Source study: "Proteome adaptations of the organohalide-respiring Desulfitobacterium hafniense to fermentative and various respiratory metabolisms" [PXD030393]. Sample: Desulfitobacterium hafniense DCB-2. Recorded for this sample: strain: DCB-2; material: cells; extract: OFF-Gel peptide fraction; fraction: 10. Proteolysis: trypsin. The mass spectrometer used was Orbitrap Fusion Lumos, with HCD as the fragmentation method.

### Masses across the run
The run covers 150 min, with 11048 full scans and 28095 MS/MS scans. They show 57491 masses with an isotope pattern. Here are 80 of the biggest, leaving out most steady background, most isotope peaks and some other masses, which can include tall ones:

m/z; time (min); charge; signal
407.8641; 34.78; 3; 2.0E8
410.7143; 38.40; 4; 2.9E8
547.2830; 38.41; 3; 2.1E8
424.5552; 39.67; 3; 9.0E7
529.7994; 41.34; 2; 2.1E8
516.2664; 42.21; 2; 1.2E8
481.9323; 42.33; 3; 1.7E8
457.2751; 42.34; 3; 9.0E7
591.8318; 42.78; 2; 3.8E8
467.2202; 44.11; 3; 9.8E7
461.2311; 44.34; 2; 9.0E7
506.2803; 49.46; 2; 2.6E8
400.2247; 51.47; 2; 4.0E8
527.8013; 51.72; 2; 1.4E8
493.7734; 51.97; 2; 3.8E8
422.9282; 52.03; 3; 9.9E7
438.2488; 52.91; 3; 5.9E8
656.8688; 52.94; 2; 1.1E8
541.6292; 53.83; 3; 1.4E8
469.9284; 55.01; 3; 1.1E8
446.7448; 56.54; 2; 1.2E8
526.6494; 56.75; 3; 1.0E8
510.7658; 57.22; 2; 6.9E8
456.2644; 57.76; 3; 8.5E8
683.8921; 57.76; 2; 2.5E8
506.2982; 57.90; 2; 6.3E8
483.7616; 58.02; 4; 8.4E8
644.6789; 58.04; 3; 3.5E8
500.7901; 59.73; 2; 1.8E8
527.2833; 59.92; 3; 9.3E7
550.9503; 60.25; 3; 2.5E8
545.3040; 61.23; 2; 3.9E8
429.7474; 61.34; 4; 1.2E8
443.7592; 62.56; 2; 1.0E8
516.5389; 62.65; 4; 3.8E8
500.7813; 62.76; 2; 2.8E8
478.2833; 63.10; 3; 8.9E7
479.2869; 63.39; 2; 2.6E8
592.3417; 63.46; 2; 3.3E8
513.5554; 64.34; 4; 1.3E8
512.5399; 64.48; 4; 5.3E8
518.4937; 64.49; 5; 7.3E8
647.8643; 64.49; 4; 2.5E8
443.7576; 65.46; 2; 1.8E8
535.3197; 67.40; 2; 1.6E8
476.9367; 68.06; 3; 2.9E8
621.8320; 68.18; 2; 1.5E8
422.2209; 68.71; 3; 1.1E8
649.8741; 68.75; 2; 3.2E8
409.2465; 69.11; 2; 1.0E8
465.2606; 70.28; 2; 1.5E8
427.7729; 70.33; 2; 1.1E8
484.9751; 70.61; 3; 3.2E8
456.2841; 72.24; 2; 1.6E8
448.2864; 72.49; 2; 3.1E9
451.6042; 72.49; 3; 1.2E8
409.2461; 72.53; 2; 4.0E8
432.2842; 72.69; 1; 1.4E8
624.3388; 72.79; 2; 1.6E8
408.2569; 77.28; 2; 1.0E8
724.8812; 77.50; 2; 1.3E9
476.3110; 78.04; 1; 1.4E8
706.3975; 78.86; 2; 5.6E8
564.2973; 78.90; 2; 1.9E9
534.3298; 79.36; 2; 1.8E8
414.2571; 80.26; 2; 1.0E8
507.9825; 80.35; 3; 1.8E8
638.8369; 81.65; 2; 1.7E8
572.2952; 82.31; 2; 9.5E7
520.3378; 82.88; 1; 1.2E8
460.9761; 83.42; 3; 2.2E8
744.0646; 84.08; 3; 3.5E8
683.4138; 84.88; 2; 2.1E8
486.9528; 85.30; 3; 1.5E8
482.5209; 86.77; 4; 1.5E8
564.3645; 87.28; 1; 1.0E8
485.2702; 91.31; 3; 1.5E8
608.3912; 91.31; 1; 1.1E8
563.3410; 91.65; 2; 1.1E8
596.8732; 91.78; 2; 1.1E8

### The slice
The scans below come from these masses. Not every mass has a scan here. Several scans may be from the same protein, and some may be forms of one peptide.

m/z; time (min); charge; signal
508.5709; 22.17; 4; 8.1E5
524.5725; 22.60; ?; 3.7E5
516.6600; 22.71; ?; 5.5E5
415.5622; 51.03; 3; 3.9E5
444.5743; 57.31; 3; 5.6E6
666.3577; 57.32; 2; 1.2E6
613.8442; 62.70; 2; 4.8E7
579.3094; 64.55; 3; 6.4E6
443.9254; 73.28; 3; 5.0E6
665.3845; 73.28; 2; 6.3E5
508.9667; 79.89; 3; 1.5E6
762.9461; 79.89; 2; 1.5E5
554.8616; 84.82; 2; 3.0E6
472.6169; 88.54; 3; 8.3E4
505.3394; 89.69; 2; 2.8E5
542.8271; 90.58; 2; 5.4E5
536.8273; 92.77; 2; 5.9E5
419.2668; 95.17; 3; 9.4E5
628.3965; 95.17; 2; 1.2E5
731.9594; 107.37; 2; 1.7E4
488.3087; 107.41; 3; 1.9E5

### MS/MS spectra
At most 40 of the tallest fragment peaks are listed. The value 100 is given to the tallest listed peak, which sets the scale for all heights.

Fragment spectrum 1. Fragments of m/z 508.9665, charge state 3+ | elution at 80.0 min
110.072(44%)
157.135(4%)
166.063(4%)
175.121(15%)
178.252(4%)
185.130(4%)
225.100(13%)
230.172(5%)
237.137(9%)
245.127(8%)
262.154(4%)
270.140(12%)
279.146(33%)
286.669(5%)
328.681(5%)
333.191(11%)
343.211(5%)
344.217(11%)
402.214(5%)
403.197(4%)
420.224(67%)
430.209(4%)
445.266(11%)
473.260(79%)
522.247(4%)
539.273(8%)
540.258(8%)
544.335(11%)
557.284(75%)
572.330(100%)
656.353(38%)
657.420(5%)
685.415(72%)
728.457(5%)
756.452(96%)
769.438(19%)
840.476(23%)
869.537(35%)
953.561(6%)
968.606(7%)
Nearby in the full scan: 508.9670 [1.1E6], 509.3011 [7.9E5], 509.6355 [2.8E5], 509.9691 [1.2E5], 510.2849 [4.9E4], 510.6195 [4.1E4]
Fragment matches:
- imm. H, 110.072
- internal IA-CO, 157.135
- y1, 175.121
- internal IA, 185.130
- internal HS, 225.100
- whole tag, 230.172
- internal VH, 237.137
- y2-NH3, 245.127
- y2, 262.154
- y5-H2O++, 270.140
- y5++, 279.146
- y6++, 328.681
- y3, 333.191
- b1, 344.217
- y4-H2O, 402.214
- y4-NH3, 403.197
- y4, 420.224
- a2, 445.266
- b2, 473.260
- y5-H2O, 539.273
- y5-NH3, 540.258
- a3, 544.335
- y5, 557.284
- b3, 572.330
- y6, 656.353
- a4, 657.420
- b4, 685.415
- a5, 728.457
- b5, 756.452
- y7, 769.438
- y8, 840.476
- b6, 869.537
- y9, 953.561
- b7, 968.606
ID: [TMT6plex]-NEVIALVHSASR
How sure: 99%
Runners-up: none

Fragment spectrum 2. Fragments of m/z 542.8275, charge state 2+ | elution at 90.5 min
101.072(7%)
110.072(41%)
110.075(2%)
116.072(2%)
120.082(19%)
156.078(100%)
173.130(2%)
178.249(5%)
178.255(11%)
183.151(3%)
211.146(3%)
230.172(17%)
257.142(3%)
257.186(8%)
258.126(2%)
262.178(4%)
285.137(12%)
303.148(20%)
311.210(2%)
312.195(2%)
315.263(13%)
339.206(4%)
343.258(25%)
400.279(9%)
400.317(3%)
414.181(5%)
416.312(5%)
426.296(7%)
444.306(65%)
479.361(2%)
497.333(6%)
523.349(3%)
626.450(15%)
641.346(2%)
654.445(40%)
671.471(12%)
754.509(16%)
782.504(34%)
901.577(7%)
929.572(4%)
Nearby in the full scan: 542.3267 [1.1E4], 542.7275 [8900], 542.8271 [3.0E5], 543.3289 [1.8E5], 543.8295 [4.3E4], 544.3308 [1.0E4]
Fragment matches:
- imm. Q, 101.072
- imm. H, 110.072
- imm. F, 120.082
- y1, 156.078
- internal PL-CO, 183.151
- internal PL, 211.146
- whole tag, 230.172
- y2-H2O, 285.137
- y2, 303.148
- internal TPL, 312.195
- a1, 315.263
- internal PLQ, 339.206
- b1, 343.258
- y3-NH3, 414.181
- a2, 416.312
- b2-H2O, 426.296
- b2, 444.306
- b3-H2O, 523.349
- a4, 626.450
- y5, 641.346
- b4, 654.445
- a5, 754.509
- b5, 782.504
- a6, 901.577
- b6, 929.572
ID: [TMT6plex]-LTPLQFH
How sure: 95%
Runners-up: none

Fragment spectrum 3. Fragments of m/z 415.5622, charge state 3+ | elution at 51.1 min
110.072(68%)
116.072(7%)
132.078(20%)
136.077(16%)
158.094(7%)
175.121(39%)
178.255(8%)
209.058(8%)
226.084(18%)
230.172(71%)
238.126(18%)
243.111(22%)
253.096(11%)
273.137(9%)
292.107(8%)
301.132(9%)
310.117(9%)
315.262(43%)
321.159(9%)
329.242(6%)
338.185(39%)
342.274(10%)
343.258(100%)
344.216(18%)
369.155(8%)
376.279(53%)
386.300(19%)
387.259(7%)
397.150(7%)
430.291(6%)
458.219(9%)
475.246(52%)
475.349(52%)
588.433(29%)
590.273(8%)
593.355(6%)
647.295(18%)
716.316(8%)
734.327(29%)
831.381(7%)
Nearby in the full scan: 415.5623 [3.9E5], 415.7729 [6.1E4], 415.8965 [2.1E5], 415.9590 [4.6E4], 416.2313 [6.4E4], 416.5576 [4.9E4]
Fragment matches:
- imm. H, 110.072
- imm. Y, 136.077
- y1-NH3, 158.094
- y1, 175.121
- whole tag, 230.172
- y3++, 238.126
- internal DH, 253.096
- internal HY-CO, 273.137
- internal HY, 301.132
- internal GDH, 310.117
- a1, 315.262
- y2-NH3, 321.159
- y2, 338.185
- b1, 343.258
- a2, 386.300
- internal SGDH, 397.150
- y3-NH3, 458.219
- y3, 475.246
- y4, 590.273
- y5, 647.295
- y6-H2O, 716.316
- y6, 734.327
- y7, 831.381
ID: [TMT6plex]-IAPSGDHYR
How sure: 99%
Runners-up: none

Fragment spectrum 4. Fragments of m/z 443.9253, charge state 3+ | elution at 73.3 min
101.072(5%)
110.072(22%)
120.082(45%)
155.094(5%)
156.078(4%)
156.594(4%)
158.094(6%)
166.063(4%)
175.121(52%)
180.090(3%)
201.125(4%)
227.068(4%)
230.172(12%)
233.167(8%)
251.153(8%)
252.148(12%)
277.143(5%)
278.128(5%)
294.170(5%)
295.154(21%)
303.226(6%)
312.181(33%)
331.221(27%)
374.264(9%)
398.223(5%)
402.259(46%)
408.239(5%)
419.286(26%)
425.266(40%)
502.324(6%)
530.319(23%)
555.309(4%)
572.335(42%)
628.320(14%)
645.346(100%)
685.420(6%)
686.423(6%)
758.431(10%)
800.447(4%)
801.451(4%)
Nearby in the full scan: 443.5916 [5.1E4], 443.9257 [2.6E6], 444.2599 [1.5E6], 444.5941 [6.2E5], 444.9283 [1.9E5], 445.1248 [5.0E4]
Fragment matches:
- imm. Q, 101.072
- imm. H, 110.072
- imm. F, 120.082
- y2++, 156.594
- y1-NH3, 158.094
- y1, 175.121
- whole tag, 230.172
- internal IH, 251.153
- y2-H2O, 294.170
- y2-NH3, 295.154
- a1, 303.226
- y2, 312.181
- b1, 331.221
- a2, 374.264
- internal FIH, 398.223
- b2, 402.259
- y3-NH3, 408.239
- y3, 425.266
- a3, 502.324
- b3, 530.319
- y4-NH3, 555.309
- y4, 572.335
- b4-NH3, 628.320
- b4, 645.346
- y5, 685.420
- b5, 758.431
- y6, 800.447
- y6 isotope, 801.451
ID: [TMT6plex]-TAQDLFIHR
How sure: 99%
Runners-up: none

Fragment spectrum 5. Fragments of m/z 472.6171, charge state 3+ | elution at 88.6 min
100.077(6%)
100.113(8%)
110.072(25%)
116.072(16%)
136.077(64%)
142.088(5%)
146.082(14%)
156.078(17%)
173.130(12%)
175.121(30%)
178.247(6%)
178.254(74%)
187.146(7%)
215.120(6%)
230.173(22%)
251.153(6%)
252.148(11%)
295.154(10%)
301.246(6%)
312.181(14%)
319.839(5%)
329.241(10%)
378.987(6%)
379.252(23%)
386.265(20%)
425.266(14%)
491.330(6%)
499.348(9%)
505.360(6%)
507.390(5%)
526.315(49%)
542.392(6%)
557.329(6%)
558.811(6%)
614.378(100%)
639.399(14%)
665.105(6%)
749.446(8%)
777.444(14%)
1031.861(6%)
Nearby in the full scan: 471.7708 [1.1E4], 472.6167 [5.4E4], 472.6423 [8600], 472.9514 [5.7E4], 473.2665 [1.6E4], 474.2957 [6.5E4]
Fragment matches:
- imm. H, 110.072
- imm. Y, 136.077
- y1, 175.121
- whole tag, 230.173
- internal LH, 251.153
- y2-NH3, 295.154
- a1, 301.246
- y2, 312.181
- b1, 329.241
- b2, 386.265
- y3, 425.266
- b3, 499.348
- y4, 526.315
- b4, 614.378
- y5, 639.399
- a5, 749.446
- b5, 777.444
ID: [TMT6plex]-VGLDYLTLHR
How sure: 99%
Runners-up: none

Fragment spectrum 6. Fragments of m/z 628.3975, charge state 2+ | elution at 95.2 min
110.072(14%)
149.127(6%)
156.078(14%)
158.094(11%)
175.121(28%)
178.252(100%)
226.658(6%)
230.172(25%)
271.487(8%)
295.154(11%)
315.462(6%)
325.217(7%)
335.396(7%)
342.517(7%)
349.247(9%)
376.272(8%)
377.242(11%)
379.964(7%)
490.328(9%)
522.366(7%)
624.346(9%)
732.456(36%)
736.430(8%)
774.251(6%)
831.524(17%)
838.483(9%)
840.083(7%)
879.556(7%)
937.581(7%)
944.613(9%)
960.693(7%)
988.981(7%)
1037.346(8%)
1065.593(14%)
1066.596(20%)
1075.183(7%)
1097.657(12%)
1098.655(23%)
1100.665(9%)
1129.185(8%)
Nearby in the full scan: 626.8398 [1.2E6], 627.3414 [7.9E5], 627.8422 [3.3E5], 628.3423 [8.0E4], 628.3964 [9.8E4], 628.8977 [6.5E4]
Fragment matches:
- imm. H, 110.072
- y1-NH3, 158.094
- y1, 175.121
- whole tag, 230.172
- y2-NH3, 295.154
- a1, 349.247
- b1, 377.242
- b2, 490.328
- b4, 732.456
- b5, 831.524
- y7, 879.556
- b6, 944.613
ID: [TMT6plex]-FLIEVIHR
How sure: 99%
Runners-up: none

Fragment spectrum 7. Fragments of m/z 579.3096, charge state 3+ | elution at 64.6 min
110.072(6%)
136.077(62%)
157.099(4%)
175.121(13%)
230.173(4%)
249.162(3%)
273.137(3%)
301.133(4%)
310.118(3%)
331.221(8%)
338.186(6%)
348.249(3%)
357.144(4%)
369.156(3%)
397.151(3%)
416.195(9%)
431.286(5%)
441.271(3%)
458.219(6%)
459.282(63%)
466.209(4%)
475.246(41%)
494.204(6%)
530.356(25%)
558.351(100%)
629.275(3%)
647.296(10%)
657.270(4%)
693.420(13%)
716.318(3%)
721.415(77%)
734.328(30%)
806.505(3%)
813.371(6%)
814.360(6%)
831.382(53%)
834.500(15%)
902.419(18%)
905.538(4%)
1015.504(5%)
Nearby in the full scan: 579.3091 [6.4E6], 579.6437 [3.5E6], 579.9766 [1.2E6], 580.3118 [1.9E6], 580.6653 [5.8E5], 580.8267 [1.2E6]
Against scan 3, the neutral mass is about 491.24 Da heavier. The peaks in common include that scan's y1, y2, y3, y5, y6 and y7. Shifted by that mass: that scan's b1 to 834.500 (b5 here).
Fragment matches:
- imm. H, 110.072
- imm. Y, 136.077
- y1, 175.121
- whole tag, 230.173
- internal HY-CO, 273.137
- internal HY, 301.133
- internal GDH, 310.118
- b1, 331.221
- y2, 338.186
- internal PSGD, 357.144
- internal SGDH, 397.151
- y7++, 416.195
- a2, 431.286
- b2-H2O, 441.271
- y3-NH3, 458.219
- b2, 459.282
- y3, 475.246
- internal PSGDH, 494.204
- a3, 530.356
- b3, 558.351
- y5, 647.296
- internal PSGDHY, 657.270
- a4, 693.420
- y6-H2O, 716.318
- b4, 721.415
- y6, 734.328
- a5, 806.505
- y7-H2O, 813.371
- y7-NH3, 814.360
- y7, 831.382
- b5, 834.500
- y8, 902.419
- b6, 905.538
- y9, 1015.504
ID: [TMT6plex]-TQVYIAPSGDHYR
How sure: 99%
Runners-up: none

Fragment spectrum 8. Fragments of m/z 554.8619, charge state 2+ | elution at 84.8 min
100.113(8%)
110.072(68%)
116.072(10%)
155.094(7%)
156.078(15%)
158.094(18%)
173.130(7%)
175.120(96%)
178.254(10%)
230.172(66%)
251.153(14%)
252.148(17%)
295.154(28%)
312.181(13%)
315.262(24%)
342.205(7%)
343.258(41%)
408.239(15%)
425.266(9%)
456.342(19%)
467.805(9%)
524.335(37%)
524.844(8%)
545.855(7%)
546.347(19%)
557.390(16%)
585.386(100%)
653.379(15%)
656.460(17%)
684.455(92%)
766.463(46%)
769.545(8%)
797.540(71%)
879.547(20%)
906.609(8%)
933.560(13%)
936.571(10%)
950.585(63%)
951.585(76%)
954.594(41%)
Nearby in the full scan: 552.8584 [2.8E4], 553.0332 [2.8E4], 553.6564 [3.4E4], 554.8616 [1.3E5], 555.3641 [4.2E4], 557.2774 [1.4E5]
Fragment matches:
- imm. H, 110.072
- y1-NH3, 158.094
- y1, 175.120
- whole tag, 230.172
- internal LH, 251.153
- y2-NH3, 295.154
- y2, 312.181
- a1, 315.262
- internal LEV, 342.205
- b1, 343.258
- y3-NH3, 408.239
- y3, 425.266
- b2, 456.342
- b6++, 467.805
- y4, 524.335
- p-H2O++, 545.855
- p-NH3++, 546.347
- a3, 557.390
- b3, 585.386
- y5, 653.379
- a4, 656.460
- b4, 684.455
- y6, 766.463
- a5, 769.545
- b5, 797.540
ID: [TMT6plex]-LLEVLHR
How sure: 90%
Runners-up: [TMT6plex]-LIEVIHR (prob. 5%)

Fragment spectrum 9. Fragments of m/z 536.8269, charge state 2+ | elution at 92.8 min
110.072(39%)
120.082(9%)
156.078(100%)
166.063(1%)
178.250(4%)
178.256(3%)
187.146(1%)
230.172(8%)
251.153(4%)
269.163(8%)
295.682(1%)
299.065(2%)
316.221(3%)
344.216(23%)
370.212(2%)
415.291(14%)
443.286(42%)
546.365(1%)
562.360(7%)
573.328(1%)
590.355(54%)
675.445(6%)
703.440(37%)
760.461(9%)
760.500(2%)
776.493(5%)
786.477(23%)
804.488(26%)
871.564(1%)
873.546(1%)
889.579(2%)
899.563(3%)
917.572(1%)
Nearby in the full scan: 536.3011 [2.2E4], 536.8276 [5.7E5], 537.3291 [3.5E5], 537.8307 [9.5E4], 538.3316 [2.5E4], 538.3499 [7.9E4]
Fragment matches:
- imm. H, 110.072
- imm. F, 120.082
- y1, 156.078
- whole tag, 230.172
- y2-H2O, 251.153
- y2, 269.163
- a1, 316.221
- b1, 344.216
- y3, 370.212
- a2, 415.291
- b2, 443.286
- a3, 562.360
- b3-NH3, 573.328
- b3, 590.355
- a4, 675.445
- b4, 703.440
- a5, 776.493
- b5-H2O, 786.477
- b5, 804.488
- a6, 889.579
- b6-H2O, 899.563
- b6, 917.572
ID: [TMT6plex]-NVFLTLH
How sure: 99%
Runners-up: none

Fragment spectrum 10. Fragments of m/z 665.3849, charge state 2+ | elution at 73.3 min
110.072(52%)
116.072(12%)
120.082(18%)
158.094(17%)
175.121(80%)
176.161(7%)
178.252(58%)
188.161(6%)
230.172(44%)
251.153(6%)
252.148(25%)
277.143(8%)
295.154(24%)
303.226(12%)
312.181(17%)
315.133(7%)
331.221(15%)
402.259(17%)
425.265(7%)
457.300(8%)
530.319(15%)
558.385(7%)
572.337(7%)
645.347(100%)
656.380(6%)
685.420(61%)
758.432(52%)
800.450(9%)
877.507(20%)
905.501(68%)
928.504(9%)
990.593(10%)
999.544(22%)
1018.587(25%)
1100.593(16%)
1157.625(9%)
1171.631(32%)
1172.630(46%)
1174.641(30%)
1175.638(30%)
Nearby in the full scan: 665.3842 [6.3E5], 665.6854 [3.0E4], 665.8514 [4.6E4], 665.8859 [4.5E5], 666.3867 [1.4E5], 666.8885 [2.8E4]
The same neutral mass as scan 4, in a different charge state and at about the same time. The peaks in common include scan 4's b4, b5, y1, y2, y3, y4, y5 and y6.
Fragment matches:
- imm. H, 110.072
- imm. F, 120.082
- y1-NH3, 158.094
- y1, 175.121
- whole tag, 230.172
- internal IH, 251.153
- y2-NH3, 295.154
- a1, 303.226
- y2, 312.181
- internal AQD, 315.133
- b1, 331.221
- b2, 402.259
- y3, 425.265
- b3, 530.319
- y4, 572.337
- b4, 645.347
- p-H2O++, 656.380
- y5, 685.420
- b5, 758.432
- y6, 800.450
- a6, 877.507
- b6, 905.501
- y7, 928.504
- a7, 990.593
- y8, 999.544
- b7, 1018.587
ID: [TMT6plex]-TAQDLFIHR
How sure: 99%
Runners-up: none

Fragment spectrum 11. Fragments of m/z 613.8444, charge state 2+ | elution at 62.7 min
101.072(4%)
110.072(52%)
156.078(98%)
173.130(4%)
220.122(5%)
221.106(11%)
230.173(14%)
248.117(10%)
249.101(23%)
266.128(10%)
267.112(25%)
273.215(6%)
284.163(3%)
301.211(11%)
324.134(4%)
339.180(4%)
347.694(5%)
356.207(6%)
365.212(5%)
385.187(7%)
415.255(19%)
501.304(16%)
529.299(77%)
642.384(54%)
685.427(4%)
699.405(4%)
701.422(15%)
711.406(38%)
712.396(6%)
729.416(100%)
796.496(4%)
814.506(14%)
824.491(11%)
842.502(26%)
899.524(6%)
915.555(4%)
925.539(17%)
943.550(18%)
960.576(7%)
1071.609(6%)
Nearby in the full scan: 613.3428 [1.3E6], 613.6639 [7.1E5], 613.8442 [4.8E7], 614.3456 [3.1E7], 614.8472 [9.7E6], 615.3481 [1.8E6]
Fragment matches:
- imm. Q, 101.072
- imm. H, 110.072
- y1, 156.078
- whole tag, 230.173
- y2-H2O, 266.128
- y2-NH3, 267.112
- a1, 273.215
- b1, 301.211
- y3, 385.187
- b2, 415.255
- a3, 501.304
- b3, 529.299
- b4, 642.384
- a5, 701.422
- b5-H2O, 711.406
- b5-NH3, 712.396
- b5, 729.416
- a6, 814.506
- b6-H2O, 824.491
- b6, 842.502
- a7, 915.555
- b7-H2O, 925.539
- b7, 943.550
- b8, 1071.609
ID: [TMT6plex]-ANNLSITQH
How sure: 99%
Runners-up: none

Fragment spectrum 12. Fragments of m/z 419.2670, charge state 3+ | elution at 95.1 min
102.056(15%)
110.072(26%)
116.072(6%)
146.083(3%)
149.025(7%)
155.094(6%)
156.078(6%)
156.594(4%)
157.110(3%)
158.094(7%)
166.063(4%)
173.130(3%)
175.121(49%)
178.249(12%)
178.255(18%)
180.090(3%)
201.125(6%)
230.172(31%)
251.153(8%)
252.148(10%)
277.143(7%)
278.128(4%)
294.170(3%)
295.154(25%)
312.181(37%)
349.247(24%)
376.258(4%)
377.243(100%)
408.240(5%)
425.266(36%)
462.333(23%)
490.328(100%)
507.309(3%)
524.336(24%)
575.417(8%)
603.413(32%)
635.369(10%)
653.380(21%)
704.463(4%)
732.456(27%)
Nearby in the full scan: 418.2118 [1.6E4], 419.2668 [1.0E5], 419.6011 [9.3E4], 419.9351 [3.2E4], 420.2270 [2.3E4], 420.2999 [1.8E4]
The same neutral mass as scan 6, at another charge and at about the same time. Recurring here: scan 6's b1, b2, b4 and y1.
Fragment matches:
- imm. E, 102.056
- imm. H, 110.072
- y2++, 156.594
- y1-H2O, 157.110
- y1-NH3, 158.094
- y1, 175.121
- whole tag, 230.172
- internal IH, 251.153
- y2-H2O, 294.170
- y2-NH3, 295.154
- y2, 312.181
- a1, 349.247
- b1, 377.243
- y3-NH3, 408.240
- y3, 425.266
- a2, 462.333
- b2, 490.328
- y4-NH3, 507.309
- y4, 524.336
- a3, 575.417
- b3, 603.413
- y5-H2O, 635.369
- y5, 653.380
- a4, 704.463
- b4, 732.456
ID: [TMT6plex]-FLIEVIHR
How sure: 99%
Runners-up: none

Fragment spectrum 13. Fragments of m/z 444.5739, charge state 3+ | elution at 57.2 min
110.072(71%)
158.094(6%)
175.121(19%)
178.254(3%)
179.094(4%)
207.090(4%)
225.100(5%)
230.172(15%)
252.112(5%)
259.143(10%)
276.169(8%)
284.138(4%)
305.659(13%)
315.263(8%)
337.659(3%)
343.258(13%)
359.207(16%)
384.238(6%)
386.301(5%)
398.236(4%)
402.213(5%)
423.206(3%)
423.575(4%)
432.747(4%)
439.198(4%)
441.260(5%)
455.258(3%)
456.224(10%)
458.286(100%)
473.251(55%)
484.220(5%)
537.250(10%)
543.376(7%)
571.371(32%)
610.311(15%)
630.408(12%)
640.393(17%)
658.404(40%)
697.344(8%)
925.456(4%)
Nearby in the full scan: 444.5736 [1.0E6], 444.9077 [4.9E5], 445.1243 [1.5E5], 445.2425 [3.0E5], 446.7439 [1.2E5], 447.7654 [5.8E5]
Fragment matches:
- imm. H, 110.072
- y1-NH3, 158.094
- y1, 175.121
- internal SH-H2O, 207.090
- internal SH, 225.100
- whole tag, 230.172
- internal HN, 252.112
- y2-NH3, 259.143
- y2, 276.169
- y5-CH4SO++, 305.659
- a1, 315.263
- y5++, 337.659
- b1, 343.258
- y3-CH4SO, 359.207
- b5++, 398.236
- y3, 423.206
- b6++, 455.258
- b2, 458.286
- y4-CH4SO, 473.251
- y4, 537.250
- a3, 543.376
- b3, 571.371
- y5-CH4SO, 610.311
- a4, 630.408
- b4-H2O, 640.393
- b4, 658.404
- y6-CH4SO, 697.344
- y8-CH4SO, 925.456
ID: [TMT6plex]-IDLSHNM[Oxidation]TR
How sure: 99%
Runners-up: none

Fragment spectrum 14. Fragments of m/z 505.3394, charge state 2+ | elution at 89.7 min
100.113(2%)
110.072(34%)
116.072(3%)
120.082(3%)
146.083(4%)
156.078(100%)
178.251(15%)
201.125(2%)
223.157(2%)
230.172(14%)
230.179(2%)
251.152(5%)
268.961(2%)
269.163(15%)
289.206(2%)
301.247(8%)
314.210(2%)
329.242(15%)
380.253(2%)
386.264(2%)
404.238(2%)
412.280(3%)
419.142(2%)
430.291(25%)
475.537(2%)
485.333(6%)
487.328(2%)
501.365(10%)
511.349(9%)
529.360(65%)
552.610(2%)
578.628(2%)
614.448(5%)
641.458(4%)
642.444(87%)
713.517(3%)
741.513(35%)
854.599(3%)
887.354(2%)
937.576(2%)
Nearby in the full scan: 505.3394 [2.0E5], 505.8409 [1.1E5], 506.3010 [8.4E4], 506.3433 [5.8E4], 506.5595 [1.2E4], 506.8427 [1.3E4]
Fragment matches:
- imm. H, 110.072
- y1, 156.078
- internal TV, 201.125
- whole tag, 230.172
- y2-H2O, 251.152
- y2, 269.163
- a1, 301.247
- internal TVI, 314.210
- b1, 329.242
- b2-H2O, 412.280
- b2, 430.291
- a3, 501.365
- b3-H2O, 511.349
- b3, 529.360
- a4, 614.448
- b4, 642.444
- a5, 713.517
- b5, 741.513
- b6, 854.599
ID: [TMT6plex]-VTVIVLH
How sure: 99%
Runners-up: none

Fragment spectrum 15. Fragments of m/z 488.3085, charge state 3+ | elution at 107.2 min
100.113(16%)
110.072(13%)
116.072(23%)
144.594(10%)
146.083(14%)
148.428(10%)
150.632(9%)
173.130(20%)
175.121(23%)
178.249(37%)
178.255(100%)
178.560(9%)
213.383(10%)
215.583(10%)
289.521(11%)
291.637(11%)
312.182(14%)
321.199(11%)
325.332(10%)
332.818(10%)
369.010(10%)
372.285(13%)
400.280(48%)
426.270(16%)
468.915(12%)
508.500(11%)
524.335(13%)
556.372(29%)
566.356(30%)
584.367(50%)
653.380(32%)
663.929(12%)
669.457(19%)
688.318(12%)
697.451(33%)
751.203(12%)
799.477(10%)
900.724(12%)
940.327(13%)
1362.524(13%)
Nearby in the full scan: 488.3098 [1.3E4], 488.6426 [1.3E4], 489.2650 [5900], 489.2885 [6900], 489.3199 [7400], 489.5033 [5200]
Against scan 8, this peptide measures about 354.19 Da heavier. The peaks in common include scan 8's y1, y2, y4 and y5. Shifted by that mass: scan 8's b1 to 697.451 (b5 here).
Fragment matches:
- imm. H, 110.072
- y1, 175.121
- y2, 312.182
- a2, 372.285
- b2, 400.280
- y4, 524.335
- a4, 556.372
- b4-H2O, 566.356
- b4, 584.367
- y5, 653.380
- a5, 669.457
- b5, 697.451
ID: [TMT6plex]-GLPSLLEVLHR
How sure: 99%
Runners-up: none

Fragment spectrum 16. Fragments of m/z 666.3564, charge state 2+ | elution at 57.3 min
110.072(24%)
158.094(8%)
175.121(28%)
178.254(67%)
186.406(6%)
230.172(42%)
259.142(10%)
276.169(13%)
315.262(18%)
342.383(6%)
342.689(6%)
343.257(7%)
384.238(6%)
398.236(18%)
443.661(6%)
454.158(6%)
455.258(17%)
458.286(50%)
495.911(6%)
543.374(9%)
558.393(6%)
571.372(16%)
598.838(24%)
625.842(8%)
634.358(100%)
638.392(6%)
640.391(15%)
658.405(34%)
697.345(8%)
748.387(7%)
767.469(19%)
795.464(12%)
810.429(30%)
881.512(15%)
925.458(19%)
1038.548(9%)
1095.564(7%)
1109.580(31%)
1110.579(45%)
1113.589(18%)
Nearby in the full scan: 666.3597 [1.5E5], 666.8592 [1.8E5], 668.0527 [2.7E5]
The same neutral mass as scan 13, in a different charge state and at about the same time. The peaks in common include scan 13's b1, b2, b3, b4, b5++, b6++, y1 and y2.
Fragment matches:
- imm. H, 110.072
- y1-NH3, 158.094
- y1, 175.121
- whole tag, 230.172
- y2-NH3, 259.142
- y2, 276.169
- a1, 315.262
- b1, 343.257
- b5++, 398.236
- b6++, 455.258
- b2, 458.286
- a3, 543.374
- b3, 571.372
- p-CH4SO++, 634.358
- b4-H2O, 640.391
- b4, 658.405
- y6-CH4SO, 697.345
- a5, 767.469
- b5, 795.464
- y7-CH4SO, 810.429
- y8-CH4SO, 925.458
ID: [TMT6plex]-IDLSHNM[Oxidation]TR
How sure: 99%
Runners-up: none

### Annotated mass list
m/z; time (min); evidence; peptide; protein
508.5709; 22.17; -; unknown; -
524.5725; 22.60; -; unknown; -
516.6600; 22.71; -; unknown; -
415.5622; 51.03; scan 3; [TMT6plex]-IAPSGDHYR; Deoxyguanosinetriphosphate triphosphohydrolase (B8FTY4)
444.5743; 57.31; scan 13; [TMT6plex]-IDLSHNM[Oxidation]TR; msrA
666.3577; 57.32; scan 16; [TMT6plex]-IDLSHNM[Oxidation]TR; msrA
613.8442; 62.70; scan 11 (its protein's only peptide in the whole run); [TMT6plex]-ANNLSITQH; YicC family protein (B8FSC4) (rests on one peptide)
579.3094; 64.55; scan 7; [TMT6plex]-TQVYIAPSGDHYR; Deoxyguanosinetriphosphate triphosphohydrolase (B8FTY4)
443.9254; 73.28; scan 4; [TMT6plex]-TAQDLFIHR; Transcriptional regulator, CdaR (B8FTD6)
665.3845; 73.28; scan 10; [TMT6plex]-TAQDLFIHR; Transcriptional regulator, CdaR (B8FTD6)
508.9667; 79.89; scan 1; [TMT6plex]-NEVIALVHSASR; Transcriptional regulator, CdaR (B8FTD6)
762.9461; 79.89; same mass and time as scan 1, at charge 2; [TMT6plex]-NEVIALVHSASR; Transcriptional regulator, CdaR (B8FTD6)
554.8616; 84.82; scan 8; [TMT6plex]-LLEVLHR; uvrA
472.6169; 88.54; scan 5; [TMT6plex]-VGLDYLTLHR; uvrA
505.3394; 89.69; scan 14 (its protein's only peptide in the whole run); [TMT6plex]-VTVIVLH; FAD-dependent pyridine nucleotide-disulphide oxidoreductase (B8FX28) (rests on one peptide)
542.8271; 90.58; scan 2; [TMT6plex]-LTPLQFH; msrA
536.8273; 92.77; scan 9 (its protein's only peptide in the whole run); [TMT6plex]-NVFLTLH; Phosphonate ABC transporter, periplasmic phosphonate-binding protein (B8G174) (rests on one peptide)
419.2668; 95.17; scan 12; [TMT6plex]-FLIEVIHR; a variant or close relative of uvrA
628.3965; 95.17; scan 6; [TMT6plex]-FLIEVIHR; a variant or close relative of uvrA
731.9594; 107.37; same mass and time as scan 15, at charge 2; [TMT6plex]-GLPSLLEVLHR; a variant or close relative of uvrA
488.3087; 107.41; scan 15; [TMT6plex]-GLPSLLEVLHR; a variant or close relative of uvrA

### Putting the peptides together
- Scans 1, 4 and 10: 2 peptides of Transcriptional regulator, CdaR (Dhaf_2339, B8FTD6). These scans cover residues 225-236 and 357-365 of its 409 residues.
- Scans 2, 13 and 16: 2 peptides of Multifunctional fusion protein (msrA, B8FW60). These scans cover residues 188-194 and 256-264 of its 320 residues.
- Scans 3 and 7: 2 peptides of Deoxyguanosinetriphosphate triphosphohydrolase (Dhaf_4219, B8FTY4). These scans cover residues 62-74 of its 329 residues.
- Scans 5, 6, 8, 12 and 15: 4 peptides of UvrABC system protein A (uvrA, B8FYX7) or of its close relatives.